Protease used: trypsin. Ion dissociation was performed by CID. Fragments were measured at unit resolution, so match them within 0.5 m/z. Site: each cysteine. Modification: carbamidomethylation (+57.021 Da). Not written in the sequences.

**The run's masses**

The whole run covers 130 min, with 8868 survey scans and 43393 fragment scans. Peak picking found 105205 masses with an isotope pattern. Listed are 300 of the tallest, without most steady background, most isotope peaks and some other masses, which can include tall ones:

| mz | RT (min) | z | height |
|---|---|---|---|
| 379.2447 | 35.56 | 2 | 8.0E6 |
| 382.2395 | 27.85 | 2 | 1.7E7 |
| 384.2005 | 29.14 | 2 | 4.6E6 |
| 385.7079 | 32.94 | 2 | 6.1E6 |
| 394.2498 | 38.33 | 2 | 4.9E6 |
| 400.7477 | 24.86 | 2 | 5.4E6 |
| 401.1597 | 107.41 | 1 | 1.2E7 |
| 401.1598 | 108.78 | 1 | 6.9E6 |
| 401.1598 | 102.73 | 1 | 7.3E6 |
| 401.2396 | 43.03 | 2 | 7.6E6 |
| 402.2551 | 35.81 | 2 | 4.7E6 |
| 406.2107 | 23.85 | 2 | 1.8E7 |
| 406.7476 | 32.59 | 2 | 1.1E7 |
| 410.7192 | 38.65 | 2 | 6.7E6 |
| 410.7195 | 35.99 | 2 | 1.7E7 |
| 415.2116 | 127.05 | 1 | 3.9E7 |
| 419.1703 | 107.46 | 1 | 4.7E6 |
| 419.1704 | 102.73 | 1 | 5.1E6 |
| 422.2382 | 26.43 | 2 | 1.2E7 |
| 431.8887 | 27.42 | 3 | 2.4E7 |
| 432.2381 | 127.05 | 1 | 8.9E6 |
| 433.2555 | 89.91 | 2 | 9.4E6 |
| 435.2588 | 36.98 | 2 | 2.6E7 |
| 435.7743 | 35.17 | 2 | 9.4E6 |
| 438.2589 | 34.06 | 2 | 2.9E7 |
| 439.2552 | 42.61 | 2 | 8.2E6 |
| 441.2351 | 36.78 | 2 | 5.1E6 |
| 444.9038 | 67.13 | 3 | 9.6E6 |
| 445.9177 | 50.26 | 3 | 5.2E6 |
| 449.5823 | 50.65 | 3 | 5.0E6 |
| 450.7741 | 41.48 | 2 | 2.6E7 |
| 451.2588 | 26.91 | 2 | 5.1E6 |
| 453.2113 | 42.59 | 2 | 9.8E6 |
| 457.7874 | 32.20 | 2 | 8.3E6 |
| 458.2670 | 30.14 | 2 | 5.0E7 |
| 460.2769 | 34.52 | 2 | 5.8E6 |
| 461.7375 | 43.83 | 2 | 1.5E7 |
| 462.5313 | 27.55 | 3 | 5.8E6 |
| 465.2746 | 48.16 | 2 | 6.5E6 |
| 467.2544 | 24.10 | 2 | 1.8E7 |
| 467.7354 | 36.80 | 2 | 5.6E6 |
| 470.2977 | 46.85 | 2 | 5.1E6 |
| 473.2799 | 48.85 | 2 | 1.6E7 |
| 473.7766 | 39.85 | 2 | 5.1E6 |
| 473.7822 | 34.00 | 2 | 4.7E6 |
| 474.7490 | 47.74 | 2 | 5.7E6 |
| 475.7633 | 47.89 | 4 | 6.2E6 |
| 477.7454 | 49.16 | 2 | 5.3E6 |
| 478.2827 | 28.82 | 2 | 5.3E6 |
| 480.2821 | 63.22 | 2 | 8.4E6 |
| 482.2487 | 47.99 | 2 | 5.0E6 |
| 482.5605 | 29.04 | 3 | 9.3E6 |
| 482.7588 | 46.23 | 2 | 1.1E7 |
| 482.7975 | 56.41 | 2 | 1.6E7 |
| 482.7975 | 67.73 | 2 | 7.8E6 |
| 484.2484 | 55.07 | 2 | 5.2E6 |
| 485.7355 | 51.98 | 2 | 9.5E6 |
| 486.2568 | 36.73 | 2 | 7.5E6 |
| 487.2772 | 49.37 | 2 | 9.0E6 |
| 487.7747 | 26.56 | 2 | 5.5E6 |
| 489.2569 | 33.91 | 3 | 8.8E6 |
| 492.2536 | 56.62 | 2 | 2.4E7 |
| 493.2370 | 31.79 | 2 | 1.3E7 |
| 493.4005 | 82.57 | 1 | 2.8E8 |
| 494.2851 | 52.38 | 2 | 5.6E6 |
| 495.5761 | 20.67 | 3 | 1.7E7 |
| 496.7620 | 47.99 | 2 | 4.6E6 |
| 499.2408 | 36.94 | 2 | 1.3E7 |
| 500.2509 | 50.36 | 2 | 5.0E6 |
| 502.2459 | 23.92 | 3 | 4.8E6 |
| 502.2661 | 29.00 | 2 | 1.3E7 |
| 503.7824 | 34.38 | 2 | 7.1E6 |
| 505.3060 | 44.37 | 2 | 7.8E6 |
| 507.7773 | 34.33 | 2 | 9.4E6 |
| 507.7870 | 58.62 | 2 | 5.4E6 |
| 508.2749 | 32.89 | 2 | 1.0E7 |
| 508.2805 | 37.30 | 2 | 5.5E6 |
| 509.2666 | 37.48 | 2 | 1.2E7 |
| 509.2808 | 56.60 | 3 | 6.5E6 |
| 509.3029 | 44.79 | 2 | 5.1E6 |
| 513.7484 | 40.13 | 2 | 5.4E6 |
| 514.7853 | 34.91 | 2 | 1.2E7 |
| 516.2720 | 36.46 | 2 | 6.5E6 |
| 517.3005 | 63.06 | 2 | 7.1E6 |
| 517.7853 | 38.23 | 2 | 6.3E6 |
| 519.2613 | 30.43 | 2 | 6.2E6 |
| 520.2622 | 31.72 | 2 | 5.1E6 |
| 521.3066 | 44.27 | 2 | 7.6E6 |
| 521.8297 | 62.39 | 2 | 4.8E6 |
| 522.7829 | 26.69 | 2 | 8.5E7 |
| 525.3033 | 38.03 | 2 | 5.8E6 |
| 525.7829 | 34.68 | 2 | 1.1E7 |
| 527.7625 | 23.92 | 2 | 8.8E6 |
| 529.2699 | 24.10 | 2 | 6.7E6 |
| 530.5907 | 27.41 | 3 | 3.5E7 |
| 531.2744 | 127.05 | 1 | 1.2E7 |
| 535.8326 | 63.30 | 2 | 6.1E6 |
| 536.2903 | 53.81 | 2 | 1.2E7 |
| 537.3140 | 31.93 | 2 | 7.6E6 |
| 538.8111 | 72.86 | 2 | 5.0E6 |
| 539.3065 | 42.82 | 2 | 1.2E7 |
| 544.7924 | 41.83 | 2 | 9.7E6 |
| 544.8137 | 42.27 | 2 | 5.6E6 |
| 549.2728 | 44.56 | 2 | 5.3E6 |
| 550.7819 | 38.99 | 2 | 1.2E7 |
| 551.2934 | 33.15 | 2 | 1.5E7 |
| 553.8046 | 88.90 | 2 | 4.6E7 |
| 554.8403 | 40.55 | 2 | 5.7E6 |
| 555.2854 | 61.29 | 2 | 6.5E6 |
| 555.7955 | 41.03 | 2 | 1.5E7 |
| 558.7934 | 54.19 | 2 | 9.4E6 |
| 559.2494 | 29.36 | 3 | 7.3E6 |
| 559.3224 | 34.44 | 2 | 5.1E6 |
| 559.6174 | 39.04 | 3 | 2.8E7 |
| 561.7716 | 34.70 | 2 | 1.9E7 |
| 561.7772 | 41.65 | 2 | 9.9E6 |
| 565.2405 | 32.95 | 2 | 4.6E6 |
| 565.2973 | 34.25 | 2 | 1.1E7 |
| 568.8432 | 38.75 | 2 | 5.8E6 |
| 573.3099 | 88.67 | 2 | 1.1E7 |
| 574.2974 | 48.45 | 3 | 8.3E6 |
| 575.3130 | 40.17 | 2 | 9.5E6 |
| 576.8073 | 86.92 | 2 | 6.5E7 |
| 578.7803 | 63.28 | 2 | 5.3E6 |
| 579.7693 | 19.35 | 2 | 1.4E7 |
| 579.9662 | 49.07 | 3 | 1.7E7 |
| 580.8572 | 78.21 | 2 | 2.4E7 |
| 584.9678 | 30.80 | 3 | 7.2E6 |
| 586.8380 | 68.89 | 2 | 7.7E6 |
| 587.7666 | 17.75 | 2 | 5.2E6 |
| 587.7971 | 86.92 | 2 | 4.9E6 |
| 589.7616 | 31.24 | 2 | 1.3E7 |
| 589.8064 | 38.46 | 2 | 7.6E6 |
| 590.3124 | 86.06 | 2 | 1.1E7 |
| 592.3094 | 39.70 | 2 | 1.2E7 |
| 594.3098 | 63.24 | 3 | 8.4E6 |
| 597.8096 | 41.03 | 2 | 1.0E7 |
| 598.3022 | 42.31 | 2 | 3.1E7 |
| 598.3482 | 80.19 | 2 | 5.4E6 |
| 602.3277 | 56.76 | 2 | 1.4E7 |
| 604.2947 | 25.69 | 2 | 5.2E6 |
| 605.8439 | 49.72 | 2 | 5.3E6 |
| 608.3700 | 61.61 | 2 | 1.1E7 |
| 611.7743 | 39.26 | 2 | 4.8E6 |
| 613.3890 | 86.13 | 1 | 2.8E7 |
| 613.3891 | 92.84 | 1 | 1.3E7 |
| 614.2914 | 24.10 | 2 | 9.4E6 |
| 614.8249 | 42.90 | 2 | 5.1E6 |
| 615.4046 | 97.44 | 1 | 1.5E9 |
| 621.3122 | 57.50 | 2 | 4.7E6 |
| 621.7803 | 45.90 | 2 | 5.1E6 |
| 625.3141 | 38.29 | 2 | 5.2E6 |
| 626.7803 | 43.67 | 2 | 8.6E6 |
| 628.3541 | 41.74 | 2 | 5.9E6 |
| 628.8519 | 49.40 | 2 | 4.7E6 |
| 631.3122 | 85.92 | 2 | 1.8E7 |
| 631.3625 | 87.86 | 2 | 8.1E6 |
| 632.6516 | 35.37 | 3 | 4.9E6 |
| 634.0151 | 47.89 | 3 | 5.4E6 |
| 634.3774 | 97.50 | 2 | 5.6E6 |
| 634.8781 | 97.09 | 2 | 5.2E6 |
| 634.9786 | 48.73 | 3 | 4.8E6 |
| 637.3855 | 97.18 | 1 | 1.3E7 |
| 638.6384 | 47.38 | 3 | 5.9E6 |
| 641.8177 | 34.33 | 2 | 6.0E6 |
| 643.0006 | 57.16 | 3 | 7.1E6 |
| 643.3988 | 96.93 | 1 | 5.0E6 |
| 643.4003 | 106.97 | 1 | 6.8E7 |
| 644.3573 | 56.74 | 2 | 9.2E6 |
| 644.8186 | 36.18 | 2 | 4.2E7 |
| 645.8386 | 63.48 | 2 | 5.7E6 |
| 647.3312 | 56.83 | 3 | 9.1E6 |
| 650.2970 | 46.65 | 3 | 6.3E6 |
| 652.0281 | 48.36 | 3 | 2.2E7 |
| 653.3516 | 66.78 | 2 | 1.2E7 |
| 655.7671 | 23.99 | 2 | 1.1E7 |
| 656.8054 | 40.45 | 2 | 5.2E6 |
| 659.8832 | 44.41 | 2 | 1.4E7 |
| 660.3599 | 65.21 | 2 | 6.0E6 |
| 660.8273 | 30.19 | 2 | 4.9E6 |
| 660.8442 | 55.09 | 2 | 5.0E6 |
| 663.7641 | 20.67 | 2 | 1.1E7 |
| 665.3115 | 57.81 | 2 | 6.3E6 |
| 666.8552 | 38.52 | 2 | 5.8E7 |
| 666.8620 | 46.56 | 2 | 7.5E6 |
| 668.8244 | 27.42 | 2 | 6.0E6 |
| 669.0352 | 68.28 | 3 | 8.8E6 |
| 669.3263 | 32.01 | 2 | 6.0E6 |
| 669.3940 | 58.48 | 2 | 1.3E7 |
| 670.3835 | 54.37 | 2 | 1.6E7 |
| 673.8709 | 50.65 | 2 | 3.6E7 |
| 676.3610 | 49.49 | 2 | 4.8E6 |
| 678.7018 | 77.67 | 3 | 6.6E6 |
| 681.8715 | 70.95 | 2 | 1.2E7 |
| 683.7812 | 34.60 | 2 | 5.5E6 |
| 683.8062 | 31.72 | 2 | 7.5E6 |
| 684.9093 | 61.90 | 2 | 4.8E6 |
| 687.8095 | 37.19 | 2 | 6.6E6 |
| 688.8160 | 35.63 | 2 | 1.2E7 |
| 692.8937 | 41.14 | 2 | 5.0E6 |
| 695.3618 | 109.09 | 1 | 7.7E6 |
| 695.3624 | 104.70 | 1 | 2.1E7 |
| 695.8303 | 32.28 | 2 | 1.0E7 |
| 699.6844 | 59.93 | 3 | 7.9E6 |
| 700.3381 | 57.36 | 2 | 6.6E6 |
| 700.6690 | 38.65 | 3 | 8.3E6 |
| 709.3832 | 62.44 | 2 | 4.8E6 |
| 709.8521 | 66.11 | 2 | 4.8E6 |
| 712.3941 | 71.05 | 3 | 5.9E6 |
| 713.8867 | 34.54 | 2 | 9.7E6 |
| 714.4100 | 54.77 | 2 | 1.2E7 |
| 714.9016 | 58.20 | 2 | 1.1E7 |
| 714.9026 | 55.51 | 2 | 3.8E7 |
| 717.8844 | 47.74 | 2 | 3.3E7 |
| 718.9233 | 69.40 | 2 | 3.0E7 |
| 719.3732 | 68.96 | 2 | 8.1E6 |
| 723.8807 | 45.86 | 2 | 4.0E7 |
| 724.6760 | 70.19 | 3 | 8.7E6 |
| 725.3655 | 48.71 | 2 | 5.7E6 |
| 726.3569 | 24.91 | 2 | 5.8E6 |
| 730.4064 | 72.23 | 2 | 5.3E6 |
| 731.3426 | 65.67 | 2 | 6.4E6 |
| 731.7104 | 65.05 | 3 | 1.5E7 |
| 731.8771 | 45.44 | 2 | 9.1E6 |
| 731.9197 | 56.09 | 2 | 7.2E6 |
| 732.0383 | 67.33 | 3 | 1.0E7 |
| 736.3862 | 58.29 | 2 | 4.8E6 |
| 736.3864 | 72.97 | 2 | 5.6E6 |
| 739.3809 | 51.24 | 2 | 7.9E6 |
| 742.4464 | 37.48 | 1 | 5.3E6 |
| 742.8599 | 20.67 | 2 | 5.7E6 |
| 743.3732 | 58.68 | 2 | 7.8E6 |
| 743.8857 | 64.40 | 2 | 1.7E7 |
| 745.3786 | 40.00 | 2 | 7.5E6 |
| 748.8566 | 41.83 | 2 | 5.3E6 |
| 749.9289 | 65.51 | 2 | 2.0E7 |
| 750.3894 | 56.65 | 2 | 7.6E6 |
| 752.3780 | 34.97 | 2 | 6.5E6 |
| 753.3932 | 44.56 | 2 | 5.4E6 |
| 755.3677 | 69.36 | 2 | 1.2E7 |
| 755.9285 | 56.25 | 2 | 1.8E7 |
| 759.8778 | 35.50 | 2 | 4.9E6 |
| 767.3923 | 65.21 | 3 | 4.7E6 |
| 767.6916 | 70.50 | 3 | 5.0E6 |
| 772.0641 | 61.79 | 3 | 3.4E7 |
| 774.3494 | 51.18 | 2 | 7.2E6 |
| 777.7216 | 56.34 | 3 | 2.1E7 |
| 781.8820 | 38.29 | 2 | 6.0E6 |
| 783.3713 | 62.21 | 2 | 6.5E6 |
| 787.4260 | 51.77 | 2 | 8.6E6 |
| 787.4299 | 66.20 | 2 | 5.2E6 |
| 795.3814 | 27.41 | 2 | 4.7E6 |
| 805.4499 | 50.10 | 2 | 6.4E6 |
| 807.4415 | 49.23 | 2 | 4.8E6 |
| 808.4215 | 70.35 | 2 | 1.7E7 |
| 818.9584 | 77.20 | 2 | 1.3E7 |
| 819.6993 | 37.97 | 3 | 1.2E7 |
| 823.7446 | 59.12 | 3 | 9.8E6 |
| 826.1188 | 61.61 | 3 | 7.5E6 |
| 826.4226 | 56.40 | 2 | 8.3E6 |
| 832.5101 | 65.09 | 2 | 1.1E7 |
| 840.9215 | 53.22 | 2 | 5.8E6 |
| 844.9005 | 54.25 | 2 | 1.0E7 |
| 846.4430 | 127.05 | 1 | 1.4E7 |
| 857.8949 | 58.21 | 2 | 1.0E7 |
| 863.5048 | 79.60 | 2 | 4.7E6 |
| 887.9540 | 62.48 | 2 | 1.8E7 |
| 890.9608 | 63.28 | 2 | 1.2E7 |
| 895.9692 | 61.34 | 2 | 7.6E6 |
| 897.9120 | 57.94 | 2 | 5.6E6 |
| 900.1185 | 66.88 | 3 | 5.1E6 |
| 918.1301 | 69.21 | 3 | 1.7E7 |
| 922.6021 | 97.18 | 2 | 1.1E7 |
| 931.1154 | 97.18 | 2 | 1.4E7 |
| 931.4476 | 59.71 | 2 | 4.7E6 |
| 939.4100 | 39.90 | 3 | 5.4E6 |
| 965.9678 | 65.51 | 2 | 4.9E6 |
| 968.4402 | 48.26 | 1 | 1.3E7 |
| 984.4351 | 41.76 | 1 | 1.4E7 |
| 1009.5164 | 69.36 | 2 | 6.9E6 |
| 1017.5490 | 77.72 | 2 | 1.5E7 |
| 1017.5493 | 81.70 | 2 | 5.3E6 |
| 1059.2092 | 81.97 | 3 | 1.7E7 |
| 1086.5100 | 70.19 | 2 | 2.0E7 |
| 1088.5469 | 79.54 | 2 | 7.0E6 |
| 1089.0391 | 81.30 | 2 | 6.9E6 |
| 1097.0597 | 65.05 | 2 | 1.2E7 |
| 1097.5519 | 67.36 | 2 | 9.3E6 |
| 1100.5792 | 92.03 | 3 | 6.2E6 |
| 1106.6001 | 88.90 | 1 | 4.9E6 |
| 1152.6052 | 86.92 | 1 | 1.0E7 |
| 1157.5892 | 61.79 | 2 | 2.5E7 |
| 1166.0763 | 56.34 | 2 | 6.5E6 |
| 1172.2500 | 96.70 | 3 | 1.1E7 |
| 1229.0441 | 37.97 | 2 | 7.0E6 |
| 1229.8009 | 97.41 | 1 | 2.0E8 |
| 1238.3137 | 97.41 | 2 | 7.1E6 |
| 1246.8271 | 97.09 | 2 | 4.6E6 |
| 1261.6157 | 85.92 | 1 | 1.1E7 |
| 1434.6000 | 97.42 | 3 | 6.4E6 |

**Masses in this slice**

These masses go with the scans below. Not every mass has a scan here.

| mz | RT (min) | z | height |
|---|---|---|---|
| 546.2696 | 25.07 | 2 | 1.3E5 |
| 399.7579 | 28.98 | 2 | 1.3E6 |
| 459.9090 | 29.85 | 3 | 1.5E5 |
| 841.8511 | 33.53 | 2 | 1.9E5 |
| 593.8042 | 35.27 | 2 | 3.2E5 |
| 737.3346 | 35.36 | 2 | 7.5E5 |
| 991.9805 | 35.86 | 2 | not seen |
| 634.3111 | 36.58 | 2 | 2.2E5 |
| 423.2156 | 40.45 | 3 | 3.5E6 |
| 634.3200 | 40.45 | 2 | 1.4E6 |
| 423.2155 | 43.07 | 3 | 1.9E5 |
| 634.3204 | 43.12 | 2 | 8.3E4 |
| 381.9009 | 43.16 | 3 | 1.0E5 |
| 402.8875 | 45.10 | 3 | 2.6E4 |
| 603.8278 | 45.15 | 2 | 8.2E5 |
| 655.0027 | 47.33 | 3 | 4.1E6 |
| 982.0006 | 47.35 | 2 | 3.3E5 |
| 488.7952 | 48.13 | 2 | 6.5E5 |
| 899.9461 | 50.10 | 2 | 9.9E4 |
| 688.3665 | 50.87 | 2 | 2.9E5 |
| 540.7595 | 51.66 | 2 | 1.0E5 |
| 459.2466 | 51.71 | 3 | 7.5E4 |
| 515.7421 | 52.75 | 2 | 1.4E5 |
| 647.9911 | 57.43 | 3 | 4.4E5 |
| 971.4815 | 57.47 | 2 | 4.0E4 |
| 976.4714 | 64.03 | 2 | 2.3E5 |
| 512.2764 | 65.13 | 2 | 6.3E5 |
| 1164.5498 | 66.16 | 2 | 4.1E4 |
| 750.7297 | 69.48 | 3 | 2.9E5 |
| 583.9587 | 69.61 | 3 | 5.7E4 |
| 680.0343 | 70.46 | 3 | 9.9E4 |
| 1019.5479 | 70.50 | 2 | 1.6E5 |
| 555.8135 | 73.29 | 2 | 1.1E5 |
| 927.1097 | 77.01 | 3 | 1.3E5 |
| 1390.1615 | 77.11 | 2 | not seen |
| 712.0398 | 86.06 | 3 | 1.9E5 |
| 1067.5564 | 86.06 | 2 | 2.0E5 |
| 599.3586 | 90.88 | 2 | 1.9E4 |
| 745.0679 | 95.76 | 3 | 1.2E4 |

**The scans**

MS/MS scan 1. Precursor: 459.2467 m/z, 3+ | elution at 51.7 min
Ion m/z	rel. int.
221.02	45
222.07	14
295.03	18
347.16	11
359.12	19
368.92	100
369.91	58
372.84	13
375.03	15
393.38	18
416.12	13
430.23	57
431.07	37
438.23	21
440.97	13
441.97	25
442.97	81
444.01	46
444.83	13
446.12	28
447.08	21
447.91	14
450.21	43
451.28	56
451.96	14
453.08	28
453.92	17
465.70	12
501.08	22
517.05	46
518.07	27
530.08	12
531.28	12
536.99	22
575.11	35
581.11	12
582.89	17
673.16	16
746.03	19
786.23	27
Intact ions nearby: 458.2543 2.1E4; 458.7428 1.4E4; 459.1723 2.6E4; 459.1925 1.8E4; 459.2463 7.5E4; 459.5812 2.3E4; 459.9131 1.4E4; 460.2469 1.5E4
What each peak is: {"375.03": "y3 +AER", "446.12": "y4 +A", "517.05": "y5 +A", "575.11": "y11++", "746.03": "b7", "430.23": "b8++ +L", "501.08": "b10++ +AA", "536.99": "b11++ +A", "453.08": "parent-H2O+++"}
Candidates, best first:
1. IISDGM(+15.99)LLAAAER [fairly confident]

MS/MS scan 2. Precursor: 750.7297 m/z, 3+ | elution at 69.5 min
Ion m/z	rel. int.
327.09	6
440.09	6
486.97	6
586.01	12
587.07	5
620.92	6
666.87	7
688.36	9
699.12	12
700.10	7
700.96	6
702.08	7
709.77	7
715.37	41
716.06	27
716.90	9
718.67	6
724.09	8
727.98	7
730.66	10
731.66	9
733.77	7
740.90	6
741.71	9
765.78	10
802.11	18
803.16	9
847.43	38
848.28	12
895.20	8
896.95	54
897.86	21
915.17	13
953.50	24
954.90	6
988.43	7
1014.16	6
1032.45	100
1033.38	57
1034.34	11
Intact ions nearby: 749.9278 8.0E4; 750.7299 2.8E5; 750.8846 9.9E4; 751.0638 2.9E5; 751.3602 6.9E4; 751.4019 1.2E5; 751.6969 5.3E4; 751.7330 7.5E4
What each peak is: {"666.87": "y12++", "765.78": "y14++ +VV", "847.43": "y15++ +Y", "896.95": "y16++ +V", "953.50": "y17++ +I", "1032.45": "y19++ +SA", "724.09": "b14++", "895.20": "b17++ +DNI", "327.09": "b4-H2O", "715.37": "b14-H2O++ or b14-NH3++"}
Candidates, best first:
1. SVSAIVYVVDAADRDNISISR [confident]

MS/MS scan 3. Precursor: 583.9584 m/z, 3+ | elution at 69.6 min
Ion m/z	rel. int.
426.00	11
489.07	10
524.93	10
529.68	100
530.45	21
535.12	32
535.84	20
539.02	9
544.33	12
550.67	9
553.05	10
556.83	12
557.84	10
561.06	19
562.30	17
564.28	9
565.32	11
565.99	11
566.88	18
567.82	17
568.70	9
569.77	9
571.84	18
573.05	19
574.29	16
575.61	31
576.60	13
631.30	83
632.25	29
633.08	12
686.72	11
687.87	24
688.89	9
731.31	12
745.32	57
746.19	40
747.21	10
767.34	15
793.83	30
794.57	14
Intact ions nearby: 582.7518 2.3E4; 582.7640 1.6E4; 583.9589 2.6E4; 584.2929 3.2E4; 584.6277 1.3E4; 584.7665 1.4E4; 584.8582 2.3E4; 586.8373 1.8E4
What each peak is: {"631.30": "y10++", "687.87": "y11++ +I", "745.32": "y12++ +D", "793.83": "y13++ +P", "529.68": "y13+++", "731.31": "b12++"}
Candidates, best first:
1. YPDIPSFLEYVHNR [confident]

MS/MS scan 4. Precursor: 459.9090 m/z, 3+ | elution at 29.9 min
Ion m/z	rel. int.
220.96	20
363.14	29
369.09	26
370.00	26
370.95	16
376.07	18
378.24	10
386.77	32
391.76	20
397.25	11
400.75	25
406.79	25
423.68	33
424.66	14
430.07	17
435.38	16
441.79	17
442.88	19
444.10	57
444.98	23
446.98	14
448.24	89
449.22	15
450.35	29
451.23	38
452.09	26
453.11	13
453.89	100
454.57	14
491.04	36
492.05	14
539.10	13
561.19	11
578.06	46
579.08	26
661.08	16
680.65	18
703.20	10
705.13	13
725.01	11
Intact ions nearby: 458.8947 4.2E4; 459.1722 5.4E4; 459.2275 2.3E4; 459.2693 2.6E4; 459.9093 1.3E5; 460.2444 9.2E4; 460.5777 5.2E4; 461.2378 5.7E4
What each peak is: {"376.07": "y3 +SNR", "491.04": "y4 +D", "578.06": "y5 +S", "725.01": "y6 +F", "363.14": "y6++", "406.79": "y7++ +S", "400.75": "b7++", "444.10": "b8++ +S", "391.76": "b7-H2O++", "453.89": "parent-H2O+++", "492.05": "y4 M+1"}
Candidates, best first:
1. QKPVISFSDSNR [confident]

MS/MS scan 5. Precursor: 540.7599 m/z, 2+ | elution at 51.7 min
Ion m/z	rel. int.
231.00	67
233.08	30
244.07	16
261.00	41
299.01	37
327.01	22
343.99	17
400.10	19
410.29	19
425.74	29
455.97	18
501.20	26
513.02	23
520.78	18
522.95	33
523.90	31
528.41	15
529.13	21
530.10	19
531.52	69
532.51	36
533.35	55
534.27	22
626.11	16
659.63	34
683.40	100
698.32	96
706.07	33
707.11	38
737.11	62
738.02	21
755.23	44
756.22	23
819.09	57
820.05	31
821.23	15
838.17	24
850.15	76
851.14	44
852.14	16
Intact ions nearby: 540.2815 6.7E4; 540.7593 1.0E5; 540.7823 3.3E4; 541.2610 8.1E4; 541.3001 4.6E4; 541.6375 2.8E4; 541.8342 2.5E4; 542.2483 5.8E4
What each peak is: {"533.35": "y4", "737.11": "y6 +GF", "850.15": "y7 +I", "425.74": "y7++", "231.00": "b2 +TE", "343.99": "b3 +I", "400.10": "y3-H2O", "531.52": "parent-H2O++", "534.27": "y4 M+1", "738.02": "y6 M+1", "851.14": "y7 M+1"}
Candidates, best first:
1. TEIGFDGWR [tentative]

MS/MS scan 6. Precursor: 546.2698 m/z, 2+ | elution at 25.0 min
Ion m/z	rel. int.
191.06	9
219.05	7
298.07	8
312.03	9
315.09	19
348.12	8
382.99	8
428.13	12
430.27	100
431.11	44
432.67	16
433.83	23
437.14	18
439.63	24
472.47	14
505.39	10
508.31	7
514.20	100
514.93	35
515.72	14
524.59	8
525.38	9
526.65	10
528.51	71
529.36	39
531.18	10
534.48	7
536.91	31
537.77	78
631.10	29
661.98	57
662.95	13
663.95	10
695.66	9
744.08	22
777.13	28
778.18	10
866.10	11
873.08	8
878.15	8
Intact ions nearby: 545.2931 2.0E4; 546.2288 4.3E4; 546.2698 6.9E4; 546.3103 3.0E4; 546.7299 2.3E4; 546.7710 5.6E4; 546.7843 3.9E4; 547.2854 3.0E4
What each peak is: {"312.03": "y2 +HR", "382.99": "y3 +A", "631.10": "y5 +TM(+15.99)", "437.14": "y7++ +EL", "219.05": "b2 +FA", "348.12": "b3 +E", "191.06": "a2", "534.48": "a5", "536.91": "parent-H2O++"}
Candidates, best first:
1. FAELTM(+15.99)AHR [confident]

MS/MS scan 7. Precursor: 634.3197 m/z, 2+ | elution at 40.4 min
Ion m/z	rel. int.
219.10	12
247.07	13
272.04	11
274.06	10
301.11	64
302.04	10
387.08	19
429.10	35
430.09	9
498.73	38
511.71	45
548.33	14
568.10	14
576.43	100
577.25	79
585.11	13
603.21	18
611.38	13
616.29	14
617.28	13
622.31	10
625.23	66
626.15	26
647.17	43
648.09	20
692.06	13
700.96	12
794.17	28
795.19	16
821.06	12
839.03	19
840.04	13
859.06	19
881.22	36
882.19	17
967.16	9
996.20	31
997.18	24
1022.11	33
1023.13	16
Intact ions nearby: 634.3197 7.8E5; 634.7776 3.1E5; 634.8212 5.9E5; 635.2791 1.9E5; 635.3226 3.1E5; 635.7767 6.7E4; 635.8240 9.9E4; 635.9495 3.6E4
What each peak is: {"301.11": "y3 +PGK", "429.10": "y4 +K", "647.17": "y6 +AF", "794.17": "y7 +F", "881.22": "y8 +S", "996.20": "y9 +D", "498.73": "y9++", "548.33": "y10++ +V", "272.04": "b3 +DGV", "387.08": "b4 +D", "692.06": "b7 +SFA", "839.03": "b8 +F", "967.16": "b9 +K", "821.06": "b8-H2O", "576.43": "y5 or y11++", "625.23": "parent-H2O++", "430.09": "y4 M+1", "648.09": "y6 M+1", "795.19": "y7 M+1", "840.04": "b8 M+1", "882.19": "y8 M+1", "997.18": "y9 M+1"}
Candidates, best first:
1. DGVDSFAFKPGK [confident]

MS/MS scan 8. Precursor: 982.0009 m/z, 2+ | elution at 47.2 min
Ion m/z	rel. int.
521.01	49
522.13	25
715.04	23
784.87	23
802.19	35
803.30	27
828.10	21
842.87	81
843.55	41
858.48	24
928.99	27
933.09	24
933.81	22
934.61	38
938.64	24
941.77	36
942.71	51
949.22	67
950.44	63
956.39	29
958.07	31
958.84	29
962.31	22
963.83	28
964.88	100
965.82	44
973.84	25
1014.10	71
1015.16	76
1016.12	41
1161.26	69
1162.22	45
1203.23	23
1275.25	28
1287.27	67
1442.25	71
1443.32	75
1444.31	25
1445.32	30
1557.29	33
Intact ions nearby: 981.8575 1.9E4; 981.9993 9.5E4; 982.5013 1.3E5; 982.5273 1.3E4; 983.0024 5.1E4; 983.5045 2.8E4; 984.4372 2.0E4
What each peak is: {"715.04": "y7", "828.10": "y8 +L", "1014.10": "y10 +GE", "1161.26": "y11 +F", "842.87": "y16++", "521.01": "b4", "802.19": "b7 +PAL", "949.22": "b8 +F", "973.84": "parent-NH3++", "1162.22": "y11 M+1"}
Candidates, best first:
1. YDKNPALFGELAQGQSPK [fairly confident]

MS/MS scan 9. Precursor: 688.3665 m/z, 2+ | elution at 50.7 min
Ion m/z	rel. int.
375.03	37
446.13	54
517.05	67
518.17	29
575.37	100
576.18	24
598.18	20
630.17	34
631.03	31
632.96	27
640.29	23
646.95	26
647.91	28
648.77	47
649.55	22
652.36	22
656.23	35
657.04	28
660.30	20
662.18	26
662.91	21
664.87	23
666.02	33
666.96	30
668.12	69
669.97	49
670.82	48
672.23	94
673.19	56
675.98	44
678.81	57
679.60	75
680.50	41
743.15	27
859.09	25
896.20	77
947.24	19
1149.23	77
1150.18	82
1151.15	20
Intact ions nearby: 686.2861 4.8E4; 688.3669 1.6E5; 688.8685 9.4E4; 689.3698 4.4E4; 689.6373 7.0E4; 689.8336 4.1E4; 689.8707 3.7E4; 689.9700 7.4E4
Same neutral mass as scan 1, at another charge. Recurring here: scan 1's y3, y4, y5 and y11++.
What each peak is: {"375.03": "y3 +AER", "446.13": "y4 +A", "517.05": "y5 +A", "630.17": "y6 +L", "743.15": "y7 +L", "947.24": "y9 +GM(+15.99)", "1149.23": "y11 +SD", "575.37": "y11++", "632.96": "b6", "859.09": "b8 +LL", "679.60": "parent-H2O++", "518.17": "y5 M+1"}
Candidates, best first:
1. IISDGM(+15.99)LLAAAER [confident]

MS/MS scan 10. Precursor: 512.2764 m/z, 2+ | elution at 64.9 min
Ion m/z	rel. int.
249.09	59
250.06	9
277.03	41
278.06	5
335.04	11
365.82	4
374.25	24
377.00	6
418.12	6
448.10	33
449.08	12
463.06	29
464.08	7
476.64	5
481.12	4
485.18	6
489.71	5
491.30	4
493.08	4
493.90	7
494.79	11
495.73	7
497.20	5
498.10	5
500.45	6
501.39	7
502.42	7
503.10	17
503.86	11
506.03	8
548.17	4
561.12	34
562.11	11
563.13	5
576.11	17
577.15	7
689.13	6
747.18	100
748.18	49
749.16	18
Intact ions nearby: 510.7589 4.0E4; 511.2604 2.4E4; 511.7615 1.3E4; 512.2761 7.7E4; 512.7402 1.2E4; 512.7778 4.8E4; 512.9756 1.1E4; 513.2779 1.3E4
What each peak is: {"335.04": "y2 +CR", "448.10": "y3 +L", "561.12": "y4 +I", "747.18": "y5 +W", "374.25": "y5++", "277.03": "b2 +YL", "463.06": "b3 +W", "576.11": "b4 +I", "689.13": "b5 +L", "249.09": "a2", "548.17": "a4", "503.10": "parent-H2O++", "449.08": "y3 M+1", "464.08": "b3 M+1", "562.11": "y4 M+1", "577.15": "b4 M+1", "748.18": "y5 M+1"}
Candidates, best first:
1. YLWILCR [fairly confident]

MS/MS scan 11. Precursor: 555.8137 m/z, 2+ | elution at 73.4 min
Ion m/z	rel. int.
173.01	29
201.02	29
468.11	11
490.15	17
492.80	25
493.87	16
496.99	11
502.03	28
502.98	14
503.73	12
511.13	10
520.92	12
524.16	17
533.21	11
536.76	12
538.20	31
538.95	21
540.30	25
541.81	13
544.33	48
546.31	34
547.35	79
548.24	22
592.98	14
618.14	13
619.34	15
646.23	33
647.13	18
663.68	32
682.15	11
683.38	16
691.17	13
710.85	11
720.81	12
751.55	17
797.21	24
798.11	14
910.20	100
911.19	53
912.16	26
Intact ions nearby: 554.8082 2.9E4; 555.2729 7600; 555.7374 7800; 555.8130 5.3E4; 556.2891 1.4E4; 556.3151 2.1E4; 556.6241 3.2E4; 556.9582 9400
What each peak is: {"682.15": "y6", "797.21": "y7 +D", "910.20": "y8 +L", "201.02": "b2 +TV", "173.01": "a2", "798.11": "y7 M+1", "911.19": "y8 M+1"}
Candidates, best first:
1. TVLDAFFLGK [fairly confident]

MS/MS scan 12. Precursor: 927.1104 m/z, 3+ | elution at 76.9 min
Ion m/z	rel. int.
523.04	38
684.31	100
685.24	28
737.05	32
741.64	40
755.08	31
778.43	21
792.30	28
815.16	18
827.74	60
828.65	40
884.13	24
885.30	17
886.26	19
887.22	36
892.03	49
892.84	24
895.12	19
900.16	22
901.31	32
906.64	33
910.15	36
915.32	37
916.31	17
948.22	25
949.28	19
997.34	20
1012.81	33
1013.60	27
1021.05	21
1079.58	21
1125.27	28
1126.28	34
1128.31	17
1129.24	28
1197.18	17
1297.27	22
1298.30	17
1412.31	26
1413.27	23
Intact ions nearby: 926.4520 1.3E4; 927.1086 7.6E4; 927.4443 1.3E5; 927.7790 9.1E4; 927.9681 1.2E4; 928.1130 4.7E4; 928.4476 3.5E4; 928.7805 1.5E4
What each peak is: {"523.04": "y4", "737.05": "y6 +DV", "684.31": "y12++", "741.64": "y13++ +D", "792.30": "y14++ +T", "827.74": "y15++ +A", "892.03": "y16++ +Q", "948.22": "y17++ +L", "1012.81": "y18++ +E", "1126.28": "y20++ +QV", "884.13": "b8", "997.34": "b9 +L", "1125.27": "b10 +Q", "1297.27": "b12 +AT", "1412.31": "b13 +D", "1079.58": "b20++", "1129.24": "b21++ +V", "755.08": "b7 or b14++", "885.30": "b8 M+1", "1298.30": "b12 M+1", "1413.27": "b13 M+1"}
Candidates, best first:
1. ELDGIQVELQATDPSEM(+15.99)GLDVFNSR [fairly confident]

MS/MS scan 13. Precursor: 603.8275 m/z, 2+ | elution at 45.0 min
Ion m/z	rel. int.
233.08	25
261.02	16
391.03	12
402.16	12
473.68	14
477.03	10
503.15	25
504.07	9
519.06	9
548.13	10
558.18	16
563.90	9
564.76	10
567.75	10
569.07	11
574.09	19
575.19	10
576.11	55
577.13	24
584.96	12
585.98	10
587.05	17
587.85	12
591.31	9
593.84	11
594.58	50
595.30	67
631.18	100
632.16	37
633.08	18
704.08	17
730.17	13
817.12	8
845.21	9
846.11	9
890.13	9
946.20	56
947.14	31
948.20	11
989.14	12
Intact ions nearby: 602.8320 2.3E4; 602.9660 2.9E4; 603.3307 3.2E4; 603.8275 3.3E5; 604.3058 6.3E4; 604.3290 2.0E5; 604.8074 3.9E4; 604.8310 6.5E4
What each peak is: {"402.16": "y3 +INR", "503.15": "y4 +T", "574.09": "y5 +A", "631.18": "y6 +G", "730.17": "y7 +V", "845.21": "y8 +D", "946.20": "y9 +T", "473.68": "y9++", "261.02": "b2 +FI", "477.03": "b4 +TD", "576.11": "b5 +V", "704.08": "b7 +GA", "558.18": "b5-H2O", "233.08": "a2", "594.58": "parent-H2O++", "504.07": "y4 M+1", "575.19": "y5 M+1", "577.13": "b5 M+1", "632.16": "y6 M+1", "947.14": "y9 M+1"}
Candidates, best first:
1. FITDVGATINR [confident]

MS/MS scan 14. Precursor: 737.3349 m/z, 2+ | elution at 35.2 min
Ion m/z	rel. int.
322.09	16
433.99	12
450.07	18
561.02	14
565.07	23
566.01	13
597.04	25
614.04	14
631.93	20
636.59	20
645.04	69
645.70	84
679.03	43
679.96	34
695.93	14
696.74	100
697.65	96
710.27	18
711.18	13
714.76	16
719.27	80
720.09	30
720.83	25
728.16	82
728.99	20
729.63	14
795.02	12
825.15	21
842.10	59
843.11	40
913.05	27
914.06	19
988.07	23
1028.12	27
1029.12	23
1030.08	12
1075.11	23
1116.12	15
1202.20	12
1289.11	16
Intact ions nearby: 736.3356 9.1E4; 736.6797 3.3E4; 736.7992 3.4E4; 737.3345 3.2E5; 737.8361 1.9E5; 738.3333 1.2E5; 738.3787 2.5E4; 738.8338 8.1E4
What each peak is: {"322.09": "y2 +FR", "450.07": "y3 +Q", "565.07": "y4 +D", "679.03": "y5 +N", "842.10": "y6 +Y", "913.05": "y7 +A", "1028.12": "y8 +D", "1202.20": "y10 +SS", "1289.11": "y11 +S", "645.70": "y11++", "561.02": "b6", "631.93": "b7 +A", "795.02": "b8 +Y", "825.15": "y6-NH3", "614.04": "b7-H2O", "728.16": "parent-H2O++", "843.11": "y6 M+1", "914.06": "y7 M+1"}
Candidates, best first:
1. AISSSDAYNDQFR [confident]

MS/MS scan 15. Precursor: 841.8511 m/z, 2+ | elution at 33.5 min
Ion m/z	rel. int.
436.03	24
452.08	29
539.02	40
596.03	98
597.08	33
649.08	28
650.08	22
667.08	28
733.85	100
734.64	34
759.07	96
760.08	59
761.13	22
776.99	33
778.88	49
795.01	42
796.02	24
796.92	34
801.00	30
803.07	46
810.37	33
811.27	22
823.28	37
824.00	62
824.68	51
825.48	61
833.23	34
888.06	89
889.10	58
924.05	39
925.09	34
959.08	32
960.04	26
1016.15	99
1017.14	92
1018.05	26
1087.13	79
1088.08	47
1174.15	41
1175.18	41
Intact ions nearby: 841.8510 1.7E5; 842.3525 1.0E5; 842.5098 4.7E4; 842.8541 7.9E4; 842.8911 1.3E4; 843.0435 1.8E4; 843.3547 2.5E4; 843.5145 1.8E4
What each peak is: {"452.08": "y4", "539.02": "y5 +S", "596.03": "y6 +G", "759.07": "y7 +Y", "888.06": "y8 +E", "959.08": "y9 +A", "1016.15": "y10 +G", "1174.15": "y12 +SA", "667.08": "b6", "795.01": "b8 +GA", "924.05": "b9 +E", "649.08": "b6-H2O", "776.99": "b8-H2O", "1087.13": "y11 or b10", "597.08": "y6 M+1", "760.08": "y7 M+1", "796.02": "b8 M+1", "889.10": "y8 M+1"}
Candidates, best first:
1. SEYESAGAEYGSGYGR [confident]

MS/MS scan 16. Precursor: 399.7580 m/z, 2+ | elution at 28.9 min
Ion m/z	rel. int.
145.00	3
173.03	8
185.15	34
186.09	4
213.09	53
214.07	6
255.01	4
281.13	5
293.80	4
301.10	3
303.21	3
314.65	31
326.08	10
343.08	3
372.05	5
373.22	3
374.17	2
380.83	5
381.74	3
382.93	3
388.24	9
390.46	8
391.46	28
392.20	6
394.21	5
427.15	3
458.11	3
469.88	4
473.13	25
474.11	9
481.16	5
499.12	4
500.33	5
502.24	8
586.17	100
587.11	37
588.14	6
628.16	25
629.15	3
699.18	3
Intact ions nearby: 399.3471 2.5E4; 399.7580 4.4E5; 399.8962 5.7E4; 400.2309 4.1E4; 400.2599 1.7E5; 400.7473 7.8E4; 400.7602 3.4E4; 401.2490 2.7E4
What each peak is: {"301.10": "y3 +PGK", "372.05": "y4 +A", "473.13": "y5 +T", "586.17": "y6 +I", "213.09": "b2 +VI", "326.08": "b3 +I", "427.15": "b4 +T", "185.15": "a2", "391.46": "parent-NH3++", "474.11": "y5 M+1", "587.11": "y6 M+1"}
Candidates, best first:
1. VIITAPGK [tentative]
2. VLITAPGK [tentative]
Mass alone cannot separate the I and L versions.

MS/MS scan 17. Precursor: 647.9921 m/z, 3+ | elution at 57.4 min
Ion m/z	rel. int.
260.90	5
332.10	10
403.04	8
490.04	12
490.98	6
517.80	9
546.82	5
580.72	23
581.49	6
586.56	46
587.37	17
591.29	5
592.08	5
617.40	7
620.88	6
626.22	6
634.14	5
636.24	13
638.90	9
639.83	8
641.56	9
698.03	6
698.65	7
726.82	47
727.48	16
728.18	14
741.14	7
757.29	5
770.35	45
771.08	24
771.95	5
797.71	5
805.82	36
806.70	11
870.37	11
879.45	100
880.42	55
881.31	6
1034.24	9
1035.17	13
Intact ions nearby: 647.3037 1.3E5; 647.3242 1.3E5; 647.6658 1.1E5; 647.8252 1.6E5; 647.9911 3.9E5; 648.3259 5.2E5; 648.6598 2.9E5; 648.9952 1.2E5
What each peak is: {"726.82": "y13++", "770.35": "y14++ +S", "879.45": "y16++ +FA", "403.04": "b4", "490.04": "b5 +S", "634.14": "b7 +GS", "741.14": "b14++", "870.37": "y16-H2O++", "332.10": "y3 or b3", "586.56": "y16+++ or b12-H2O++", "805.82": "y15++ or b15++"}
Candidates, best first:
1. AIFASGSPFDPVEYEGKK [fairly confident]

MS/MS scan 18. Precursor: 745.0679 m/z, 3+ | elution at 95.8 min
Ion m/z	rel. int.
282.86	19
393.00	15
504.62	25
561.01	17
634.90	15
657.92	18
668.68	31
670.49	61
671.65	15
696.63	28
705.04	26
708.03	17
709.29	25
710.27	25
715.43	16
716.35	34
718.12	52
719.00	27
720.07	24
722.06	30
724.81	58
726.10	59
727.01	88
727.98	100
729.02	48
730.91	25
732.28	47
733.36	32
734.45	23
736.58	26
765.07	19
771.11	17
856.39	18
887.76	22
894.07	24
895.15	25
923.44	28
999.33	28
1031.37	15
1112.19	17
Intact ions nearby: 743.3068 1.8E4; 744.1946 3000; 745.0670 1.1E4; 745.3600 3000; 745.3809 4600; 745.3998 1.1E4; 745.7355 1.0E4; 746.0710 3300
What each peak is: {"393.00": "y3 +FAR", "765.07": "y6 +NEE", "894.07": "y7 +E", "561.01": "y9++ +NL", "895.15": "y16++", "716.35": "b7", "999.33": "b10 +IGL", "670.49": "b13++ +LNL", "856.39": "b16++ +ENE"}
Candidates, best first:
1. APLYGTLIGLLNLENEEFAR [fairly confident]

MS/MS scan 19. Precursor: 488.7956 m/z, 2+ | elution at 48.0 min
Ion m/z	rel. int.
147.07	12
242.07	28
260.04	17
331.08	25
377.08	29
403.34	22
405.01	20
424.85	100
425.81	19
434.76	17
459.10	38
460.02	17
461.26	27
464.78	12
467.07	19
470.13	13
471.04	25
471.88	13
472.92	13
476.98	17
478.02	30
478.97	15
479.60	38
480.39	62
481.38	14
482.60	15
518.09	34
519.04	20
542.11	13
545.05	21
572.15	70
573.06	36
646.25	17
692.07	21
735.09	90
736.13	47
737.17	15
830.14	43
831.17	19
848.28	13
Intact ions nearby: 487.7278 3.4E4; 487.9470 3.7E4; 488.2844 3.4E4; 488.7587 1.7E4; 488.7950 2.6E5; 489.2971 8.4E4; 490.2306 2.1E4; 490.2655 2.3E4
What each peak is: {"147.07": "y1 +K", "260.04": "y2 +L", "331.08": "y3 +A", "459.10": "y4 +Q", "572.15": "y5 +L", "735.09": "y6 +Y", "848.28": "y7 +L", "424.85": "y7++", "405.01": "b4", "518.09": "b5 +L", "646.25": "b6 +Q", "377.08": "a4", "242.07": "b3 or y2-H2O", "479.60": "parent-H2O++", "736.13": "y6 M+1"}
Candidates, best first:
1. AGLYLQALK [confident]

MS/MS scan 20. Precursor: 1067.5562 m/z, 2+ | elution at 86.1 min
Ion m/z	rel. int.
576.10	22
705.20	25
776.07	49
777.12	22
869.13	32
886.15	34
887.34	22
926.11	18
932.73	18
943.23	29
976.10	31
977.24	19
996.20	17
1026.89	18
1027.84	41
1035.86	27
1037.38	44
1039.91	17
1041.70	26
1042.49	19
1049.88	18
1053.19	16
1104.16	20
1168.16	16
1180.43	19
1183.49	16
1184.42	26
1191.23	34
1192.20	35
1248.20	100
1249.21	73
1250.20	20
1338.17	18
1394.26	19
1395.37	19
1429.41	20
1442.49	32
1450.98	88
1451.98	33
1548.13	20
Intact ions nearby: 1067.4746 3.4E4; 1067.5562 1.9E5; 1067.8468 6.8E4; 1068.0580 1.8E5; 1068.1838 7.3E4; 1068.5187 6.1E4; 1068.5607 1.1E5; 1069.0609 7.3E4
What each peak is: {"576.10": "y5", "705.20": "y6 +E", "776.07": "y7 +A", "976.10": "y9 +SL", "1191.23": "y12 +GAS", "1248.20": "y13 +G", "886.15": "b8", "943.23": "b9 +G", "1429.41": "b15", "869.13": "b8-NH3", "926.11": "b9-NH3", "1053.19": "b11-H2O", "777.12": "y7 M+1", "887.34": "b8 M+1", "977.24": "y9 M+1", "1249.21": "y13 M+1"}
Candidates, best first:
1. FLNVLDALGGASSLAENVESK [fairly confident]

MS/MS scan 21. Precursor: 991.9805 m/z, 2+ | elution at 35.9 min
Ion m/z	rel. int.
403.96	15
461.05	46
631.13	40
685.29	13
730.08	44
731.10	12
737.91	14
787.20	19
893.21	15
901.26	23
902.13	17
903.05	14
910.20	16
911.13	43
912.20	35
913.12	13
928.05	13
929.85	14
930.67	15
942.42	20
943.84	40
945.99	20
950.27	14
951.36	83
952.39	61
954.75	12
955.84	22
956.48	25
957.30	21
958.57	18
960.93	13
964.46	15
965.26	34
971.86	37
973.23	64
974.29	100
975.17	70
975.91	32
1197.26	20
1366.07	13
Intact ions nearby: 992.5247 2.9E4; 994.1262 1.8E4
What each peak is: {"730.08": "y8", "787.20": "y9 +G", "901.26": "y10 +N", "1197.26": "y14", "956.48": "y22++", "731.10": "y8 M+1"}
Candidates, best first:
1. AVLDEGGGSGPAANGGDAAVAAR [tentative]

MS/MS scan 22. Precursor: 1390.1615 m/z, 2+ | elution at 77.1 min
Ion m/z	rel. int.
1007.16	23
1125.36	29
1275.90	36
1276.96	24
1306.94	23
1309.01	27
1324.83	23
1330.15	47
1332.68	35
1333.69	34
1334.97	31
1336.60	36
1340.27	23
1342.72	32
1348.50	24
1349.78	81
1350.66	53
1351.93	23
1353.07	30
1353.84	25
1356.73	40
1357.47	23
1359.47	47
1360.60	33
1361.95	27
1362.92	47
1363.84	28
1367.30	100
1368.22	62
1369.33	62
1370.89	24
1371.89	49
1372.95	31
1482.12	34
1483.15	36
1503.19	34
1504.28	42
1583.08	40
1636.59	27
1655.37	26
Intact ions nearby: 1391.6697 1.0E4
What each peak is: {"1367.30": "y12", "1125.36": "b10", "1636.59": "y15-H2O", "1368.22": "y12 M+1"}
Candidates, best first:
1. ELDGIQVELQATDPSEM(+15.99)GLDVFNSR [tentative]

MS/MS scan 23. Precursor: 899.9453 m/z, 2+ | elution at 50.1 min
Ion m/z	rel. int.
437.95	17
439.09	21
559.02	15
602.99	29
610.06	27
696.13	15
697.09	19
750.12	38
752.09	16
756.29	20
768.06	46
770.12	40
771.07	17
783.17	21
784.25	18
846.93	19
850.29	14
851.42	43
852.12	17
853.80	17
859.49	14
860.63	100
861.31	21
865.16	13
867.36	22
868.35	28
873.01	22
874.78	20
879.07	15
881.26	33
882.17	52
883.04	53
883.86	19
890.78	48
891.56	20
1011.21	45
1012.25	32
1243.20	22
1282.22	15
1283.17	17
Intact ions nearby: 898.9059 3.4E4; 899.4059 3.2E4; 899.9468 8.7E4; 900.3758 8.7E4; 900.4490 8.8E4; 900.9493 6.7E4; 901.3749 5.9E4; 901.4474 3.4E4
What each peak is: {"439.09": "y3 +YTR", "696.13": "y6 +GTV", "783.17": "y7 +S", "1011.21": "y9 +ID", "756.29": "y15++", "881.26": "y8-NH3", "770.12": "b9-H2O", "890.78": "parent-H2O++", "771.07": "b9-H2O M+1", "1012.25": "y9 M+1"}
Candidates, best first:
1. DATTGAGTIIDSGTVYTR [leaning]

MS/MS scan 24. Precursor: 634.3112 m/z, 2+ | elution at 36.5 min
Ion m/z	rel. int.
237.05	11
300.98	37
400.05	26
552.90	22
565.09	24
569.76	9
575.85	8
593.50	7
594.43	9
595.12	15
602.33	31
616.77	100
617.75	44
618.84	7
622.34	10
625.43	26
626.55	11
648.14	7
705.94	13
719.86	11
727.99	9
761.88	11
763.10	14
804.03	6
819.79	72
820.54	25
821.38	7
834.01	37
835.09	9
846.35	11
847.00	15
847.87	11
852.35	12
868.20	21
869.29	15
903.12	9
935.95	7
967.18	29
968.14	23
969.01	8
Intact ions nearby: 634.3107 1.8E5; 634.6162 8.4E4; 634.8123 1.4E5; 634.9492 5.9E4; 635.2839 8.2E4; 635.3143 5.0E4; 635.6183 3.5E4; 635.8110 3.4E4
What each peak is: {"868.20": "y8", "967.18": "y9 +V", "552.90": "y10++ +H", "300.98": "b2 +YH", "400.05": "b3 +V", "625.43": "parent-H2O++", "869.29": "y8 M+1"}
Candidates, best first:
1. YHVLM(+15.99)EAFGGK [fairly confident]

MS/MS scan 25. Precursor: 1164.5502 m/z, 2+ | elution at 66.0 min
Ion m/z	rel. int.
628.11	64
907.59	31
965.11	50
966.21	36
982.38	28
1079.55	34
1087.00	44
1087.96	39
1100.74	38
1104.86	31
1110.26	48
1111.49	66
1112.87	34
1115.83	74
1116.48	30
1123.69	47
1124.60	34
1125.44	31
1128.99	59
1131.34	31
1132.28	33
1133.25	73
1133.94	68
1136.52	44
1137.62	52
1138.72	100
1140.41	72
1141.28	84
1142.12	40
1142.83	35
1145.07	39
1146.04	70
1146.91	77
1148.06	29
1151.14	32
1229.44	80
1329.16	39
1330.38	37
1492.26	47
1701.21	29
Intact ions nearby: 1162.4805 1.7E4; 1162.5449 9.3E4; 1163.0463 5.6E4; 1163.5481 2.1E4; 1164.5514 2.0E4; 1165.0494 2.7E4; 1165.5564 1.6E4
What each peak is: {"628.11": "y6", "1329.16": "y12", "1492.26": "y13 +Y", "982.38": "b8-NH3", "1110.26": "b9-H2O"}
Candidates, best first:
1. YM(+15.99)VANQLYELCEAVGPEPTK [fairly confident]

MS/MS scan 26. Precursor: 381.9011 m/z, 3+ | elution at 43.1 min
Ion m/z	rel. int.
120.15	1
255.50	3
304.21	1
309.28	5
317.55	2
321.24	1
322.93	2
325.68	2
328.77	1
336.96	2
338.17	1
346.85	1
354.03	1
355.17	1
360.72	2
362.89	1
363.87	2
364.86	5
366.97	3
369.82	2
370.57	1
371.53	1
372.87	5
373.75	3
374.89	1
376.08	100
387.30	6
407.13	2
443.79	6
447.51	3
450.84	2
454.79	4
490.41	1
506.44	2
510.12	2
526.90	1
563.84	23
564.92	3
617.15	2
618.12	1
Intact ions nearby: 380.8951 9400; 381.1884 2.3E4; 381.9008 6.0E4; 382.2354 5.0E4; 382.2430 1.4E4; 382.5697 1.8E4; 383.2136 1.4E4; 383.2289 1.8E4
What each peak is: {"407.13": "y3 +LFK", "309.28": "y5++ +PL", "387.30": "y6++ +R", "443.79": "y7++ +L", "376.08": "parent-H2O+++"}
Candidates, best first:
1. QELRPLLFK [fairly confident]

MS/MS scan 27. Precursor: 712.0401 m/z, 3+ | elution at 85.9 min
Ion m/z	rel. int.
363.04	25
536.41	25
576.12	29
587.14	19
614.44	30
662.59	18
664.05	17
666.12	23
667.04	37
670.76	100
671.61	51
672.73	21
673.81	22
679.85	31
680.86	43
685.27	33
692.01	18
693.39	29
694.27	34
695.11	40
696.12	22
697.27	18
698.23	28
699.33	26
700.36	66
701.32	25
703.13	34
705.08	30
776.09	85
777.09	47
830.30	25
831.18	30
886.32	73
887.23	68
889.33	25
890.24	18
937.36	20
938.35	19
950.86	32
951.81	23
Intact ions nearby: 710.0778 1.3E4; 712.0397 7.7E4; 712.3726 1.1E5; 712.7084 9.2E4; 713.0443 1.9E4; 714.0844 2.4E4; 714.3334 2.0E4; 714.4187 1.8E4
The same neutral mass as scan 20, in a different charge state and at about the same time. The peaks in common include scan 20's y5, y6 and y7.
What each peak is: {"363.04": "y3 +ESK", "576.12": "y5 +NV", "705.08": "y6 +E", "776.09": "y7 +A", "889.33": "y8 +L", "831.18": "y17++", "937.36": "y19++ +NV", "536.41": "b11++", "679.85": "b14++ +SSL", "950.86": "b19++", "670.76": "b14-H2O++", "587.14": "b5 or y12-H2O++", "886.32": "b8 or b18++", "777.09": "y7 M+1"}
Candidates, best first:
1. FLNVLDALGGASSLAENVESK [confident]

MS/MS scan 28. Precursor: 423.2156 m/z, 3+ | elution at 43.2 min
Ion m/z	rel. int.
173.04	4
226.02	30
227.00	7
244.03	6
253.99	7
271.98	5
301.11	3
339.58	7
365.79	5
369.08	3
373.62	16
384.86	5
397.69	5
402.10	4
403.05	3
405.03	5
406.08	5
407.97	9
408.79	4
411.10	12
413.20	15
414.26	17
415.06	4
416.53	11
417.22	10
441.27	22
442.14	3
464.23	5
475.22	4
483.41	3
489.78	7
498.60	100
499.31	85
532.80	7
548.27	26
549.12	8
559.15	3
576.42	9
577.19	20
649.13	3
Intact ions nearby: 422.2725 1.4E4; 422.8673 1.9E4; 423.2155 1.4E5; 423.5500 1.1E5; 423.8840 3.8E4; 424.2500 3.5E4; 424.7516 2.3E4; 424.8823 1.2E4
Same neutral mass as scan 7, in a different charge state, but 3 min later. The peaks in common include that scan's b3, y3, y9++ and y10++.
What each peak is: {"301.11": "y3 +PGK", "576.42": "y5 +FK", "397.69": "y7++ +FA", "441.27": "y8++ +S", "498.60": "y9++ +D", "548.27": "y10++ +V", "577.19": "y11++ +G", "173.04": "b2 +DG", "271.98": "b3 +V", "532.80": "b10++", "244.03": "a3", "411.10": "b8-H2O++ or y4-H2O", "417.22": "parent-H2O+++"}
Candidates, best first:
1. DGVDSFAFKPGK [confident]

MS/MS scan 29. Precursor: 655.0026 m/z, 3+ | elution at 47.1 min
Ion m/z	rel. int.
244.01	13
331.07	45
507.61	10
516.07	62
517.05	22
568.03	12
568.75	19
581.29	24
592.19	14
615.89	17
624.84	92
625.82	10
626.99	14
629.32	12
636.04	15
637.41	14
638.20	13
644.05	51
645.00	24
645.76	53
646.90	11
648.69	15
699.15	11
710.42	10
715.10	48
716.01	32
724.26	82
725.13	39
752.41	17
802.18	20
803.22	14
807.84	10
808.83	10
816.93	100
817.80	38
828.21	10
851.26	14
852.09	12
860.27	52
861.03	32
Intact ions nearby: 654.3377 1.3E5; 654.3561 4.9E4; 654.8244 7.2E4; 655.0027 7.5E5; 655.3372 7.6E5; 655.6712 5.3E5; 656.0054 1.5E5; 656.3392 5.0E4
Same neutral mass as scan 8, at another charge and at about the same time. The peaks in common include scan 8's b7, y7 and y8.
What each peak is: {"244.01": "y2 +PK", "331.07": "y3 +S", "516.07": "y5 +GQ", "644.05": "y6 +Q", "715.10": "y7 +A", "828.21": "y8 +L", "507.61": "y10++ +GE", "581.29": "y11++ +F", "802.18": "b7", "568.03": "b10++ +FGE", "624.84": "b11++ +L", "724.26": "b13++ +AQ", "816.93": "b15++ +GQ", "860.27": "b16++ +S", "807.84": "b15-H2O++", "851.26": "b16-H2O++", "517.05": "y5 M+1", "645.00": "y6 M+1"}
Candidates, best first:
1. YDKNPALFGELAQGQSPK [confident]

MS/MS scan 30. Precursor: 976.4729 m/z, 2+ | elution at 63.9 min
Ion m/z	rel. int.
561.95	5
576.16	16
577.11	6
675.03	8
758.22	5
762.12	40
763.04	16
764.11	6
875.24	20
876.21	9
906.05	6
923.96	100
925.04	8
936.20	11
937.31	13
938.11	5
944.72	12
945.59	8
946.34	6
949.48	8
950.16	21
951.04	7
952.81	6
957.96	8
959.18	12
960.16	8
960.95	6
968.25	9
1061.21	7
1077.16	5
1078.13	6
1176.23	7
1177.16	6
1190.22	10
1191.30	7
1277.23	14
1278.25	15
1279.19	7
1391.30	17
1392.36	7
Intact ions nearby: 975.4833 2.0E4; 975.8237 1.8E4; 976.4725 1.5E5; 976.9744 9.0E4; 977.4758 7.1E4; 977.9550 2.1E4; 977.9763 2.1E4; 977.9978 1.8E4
What each peak is: {"576.16": "y5", "762.12": "y7 +GE", "875.24": "y8 +I", "1061.21": "y10 +SV", "1176.23": "y11 +D", "1277.23": "y12 +T", "561.95": "b5", "675.03": "b6 +I", "1077.16": "b10", "1190.22": "b11 +I", "758.22": "b7-H2O", "950.16": "a9", "968.25": "parent-NH3++", "577.11": "y5 M+1", "763.04": "y7 M+1", "876.21": "y8 M+1", "1177.16": "y11 M+1", "1191.30": "b11 M+1"}
Candidates, best first:
1. M(+15.99)LDADITDSVIGEGCVIK [fairly confident]

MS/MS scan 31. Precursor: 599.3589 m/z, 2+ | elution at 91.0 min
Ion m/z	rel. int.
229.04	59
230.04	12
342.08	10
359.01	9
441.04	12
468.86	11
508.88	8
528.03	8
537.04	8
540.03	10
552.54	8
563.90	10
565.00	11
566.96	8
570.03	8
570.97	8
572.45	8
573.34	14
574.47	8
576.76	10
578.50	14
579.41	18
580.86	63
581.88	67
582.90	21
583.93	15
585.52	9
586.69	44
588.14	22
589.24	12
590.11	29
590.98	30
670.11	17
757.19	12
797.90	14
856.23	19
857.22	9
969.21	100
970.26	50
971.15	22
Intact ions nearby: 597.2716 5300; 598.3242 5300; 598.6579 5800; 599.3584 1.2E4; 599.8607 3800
What each peak is: {"342.08": "y3 +IPL", "670.11": "y7", "757.19": "y8 +S", "441.04": "b4", "528.03": "b5 +S", "856.23": "b9", "229.04": "y2 or b2", "969.21": "y10 or b10", "590.11": "parent-H2O++", "857.22": "b9 M+1"}
Candidates, best first:
1. DLVLSSGALIPL [fairly confident]

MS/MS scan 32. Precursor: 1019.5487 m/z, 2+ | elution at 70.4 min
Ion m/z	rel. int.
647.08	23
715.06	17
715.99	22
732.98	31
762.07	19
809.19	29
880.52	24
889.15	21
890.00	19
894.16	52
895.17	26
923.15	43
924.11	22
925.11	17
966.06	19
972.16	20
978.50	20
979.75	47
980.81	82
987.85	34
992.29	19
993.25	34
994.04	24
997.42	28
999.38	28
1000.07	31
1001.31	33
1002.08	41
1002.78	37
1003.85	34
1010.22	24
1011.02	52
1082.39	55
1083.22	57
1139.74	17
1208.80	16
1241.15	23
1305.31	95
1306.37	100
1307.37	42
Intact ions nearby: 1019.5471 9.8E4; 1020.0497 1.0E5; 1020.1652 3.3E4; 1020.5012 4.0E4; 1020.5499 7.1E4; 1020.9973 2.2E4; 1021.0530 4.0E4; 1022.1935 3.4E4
What each peak is: {"647.08": "y6", "923.15": "y8 +YI", "1305.31": "y12", "732.98": "b6", "715.06": "b6-H2O", "715.99": "b6-NH3", "889.15": "a8 or y16++", "1010.22": "parent-H2O++", "924.11": "y8 M+1"}
Candidates, best first:
1. LFQENTPSVVYITNLATK [fairly confident]

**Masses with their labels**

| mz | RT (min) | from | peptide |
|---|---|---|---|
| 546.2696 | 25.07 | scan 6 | FAELTM(+15.99)AHR |
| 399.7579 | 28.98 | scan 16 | VIITAPGK (only a guess) |
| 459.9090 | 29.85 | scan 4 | QKPVISFSDSNR |
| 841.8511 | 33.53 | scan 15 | SEYESAGAEYGSGYGR |
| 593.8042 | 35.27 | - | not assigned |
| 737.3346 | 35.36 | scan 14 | AISSSDAYNDQFR |
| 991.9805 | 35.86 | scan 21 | AVLDEGGGSGPAANGGDAAVAAR (uncertain) |
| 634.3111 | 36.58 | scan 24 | YHVLM(+15.99)EAFGGK |
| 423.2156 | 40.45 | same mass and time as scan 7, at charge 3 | DGVDSFAFKPGK |
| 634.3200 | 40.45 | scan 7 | DGVDSFAFKPGK |
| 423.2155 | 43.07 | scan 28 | DGVDSFAFKPGK |
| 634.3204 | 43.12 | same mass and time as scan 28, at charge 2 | DGVDSFAFKPGK |
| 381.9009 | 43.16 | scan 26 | QELRPLLFK |
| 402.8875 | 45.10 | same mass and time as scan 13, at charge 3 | FITDVGATINR |
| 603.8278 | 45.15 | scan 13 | FITDVGATINR |
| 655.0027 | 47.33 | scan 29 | YDKNPALFGELAQGQSPK |
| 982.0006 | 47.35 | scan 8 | YDKNPALFGELAQGQSPK |
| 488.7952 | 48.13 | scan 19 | AGLYLQALK |
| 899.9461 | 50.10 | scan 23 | DATTGAGTIIDSGTVYTR (uncertain) |
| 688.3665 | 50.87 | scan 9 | IISDGM(+15.99)LLAAAER |
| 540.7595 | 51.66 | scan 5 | TEIGFDGWR (only a guess) |
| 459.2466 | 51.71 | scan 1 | IISDGM(+15.99)LLAAAER |
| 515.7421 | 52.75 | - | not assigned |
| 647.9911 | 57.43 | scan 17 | AIFASGSPFDPVEYEGKK |
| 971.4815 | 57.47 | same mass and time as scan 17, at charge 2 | AIFASGSPFDPVEYEGKK |
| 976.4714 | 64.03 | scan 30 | M(+15.99)LDADITDSVIGEGCVIK |
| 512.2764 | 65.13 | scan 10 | YLWILCR |
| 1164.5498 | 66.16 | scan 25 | YM(+15.99)VANQLYELCEAVGPEPTK |
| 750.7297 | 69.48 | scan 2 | SVSAIVYVVDAADRDNISISR |
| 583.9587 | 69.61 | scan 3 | YPDIPSFLEYVHNR |
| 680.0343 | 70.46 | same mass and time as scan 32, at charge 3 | LFQENTPSVVYITNLATK |
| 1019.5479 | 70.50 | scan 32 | LFQENTPSVVYITNLATK |
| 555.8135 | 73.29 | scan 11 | TVLDAFFLGK |
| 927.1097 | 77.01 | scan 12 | ELDGIQVELQATDPSEM(+15.99)GLDVFNSR |
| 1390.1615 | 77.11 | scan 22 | ELDGIQVELQATDPSEM(+15.99)GLDVFNSR (uncertain) |
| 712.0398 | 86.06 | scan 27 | FLNVLDALGGASSLAENVESK |
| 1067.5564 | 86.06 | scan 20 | FLNVLDALGGASSLAENVESK |
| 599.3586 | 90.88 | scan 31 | DLVLSSGALIPL |
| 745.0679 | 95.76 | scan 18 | APLYGTLIGLLNLENEEFAR |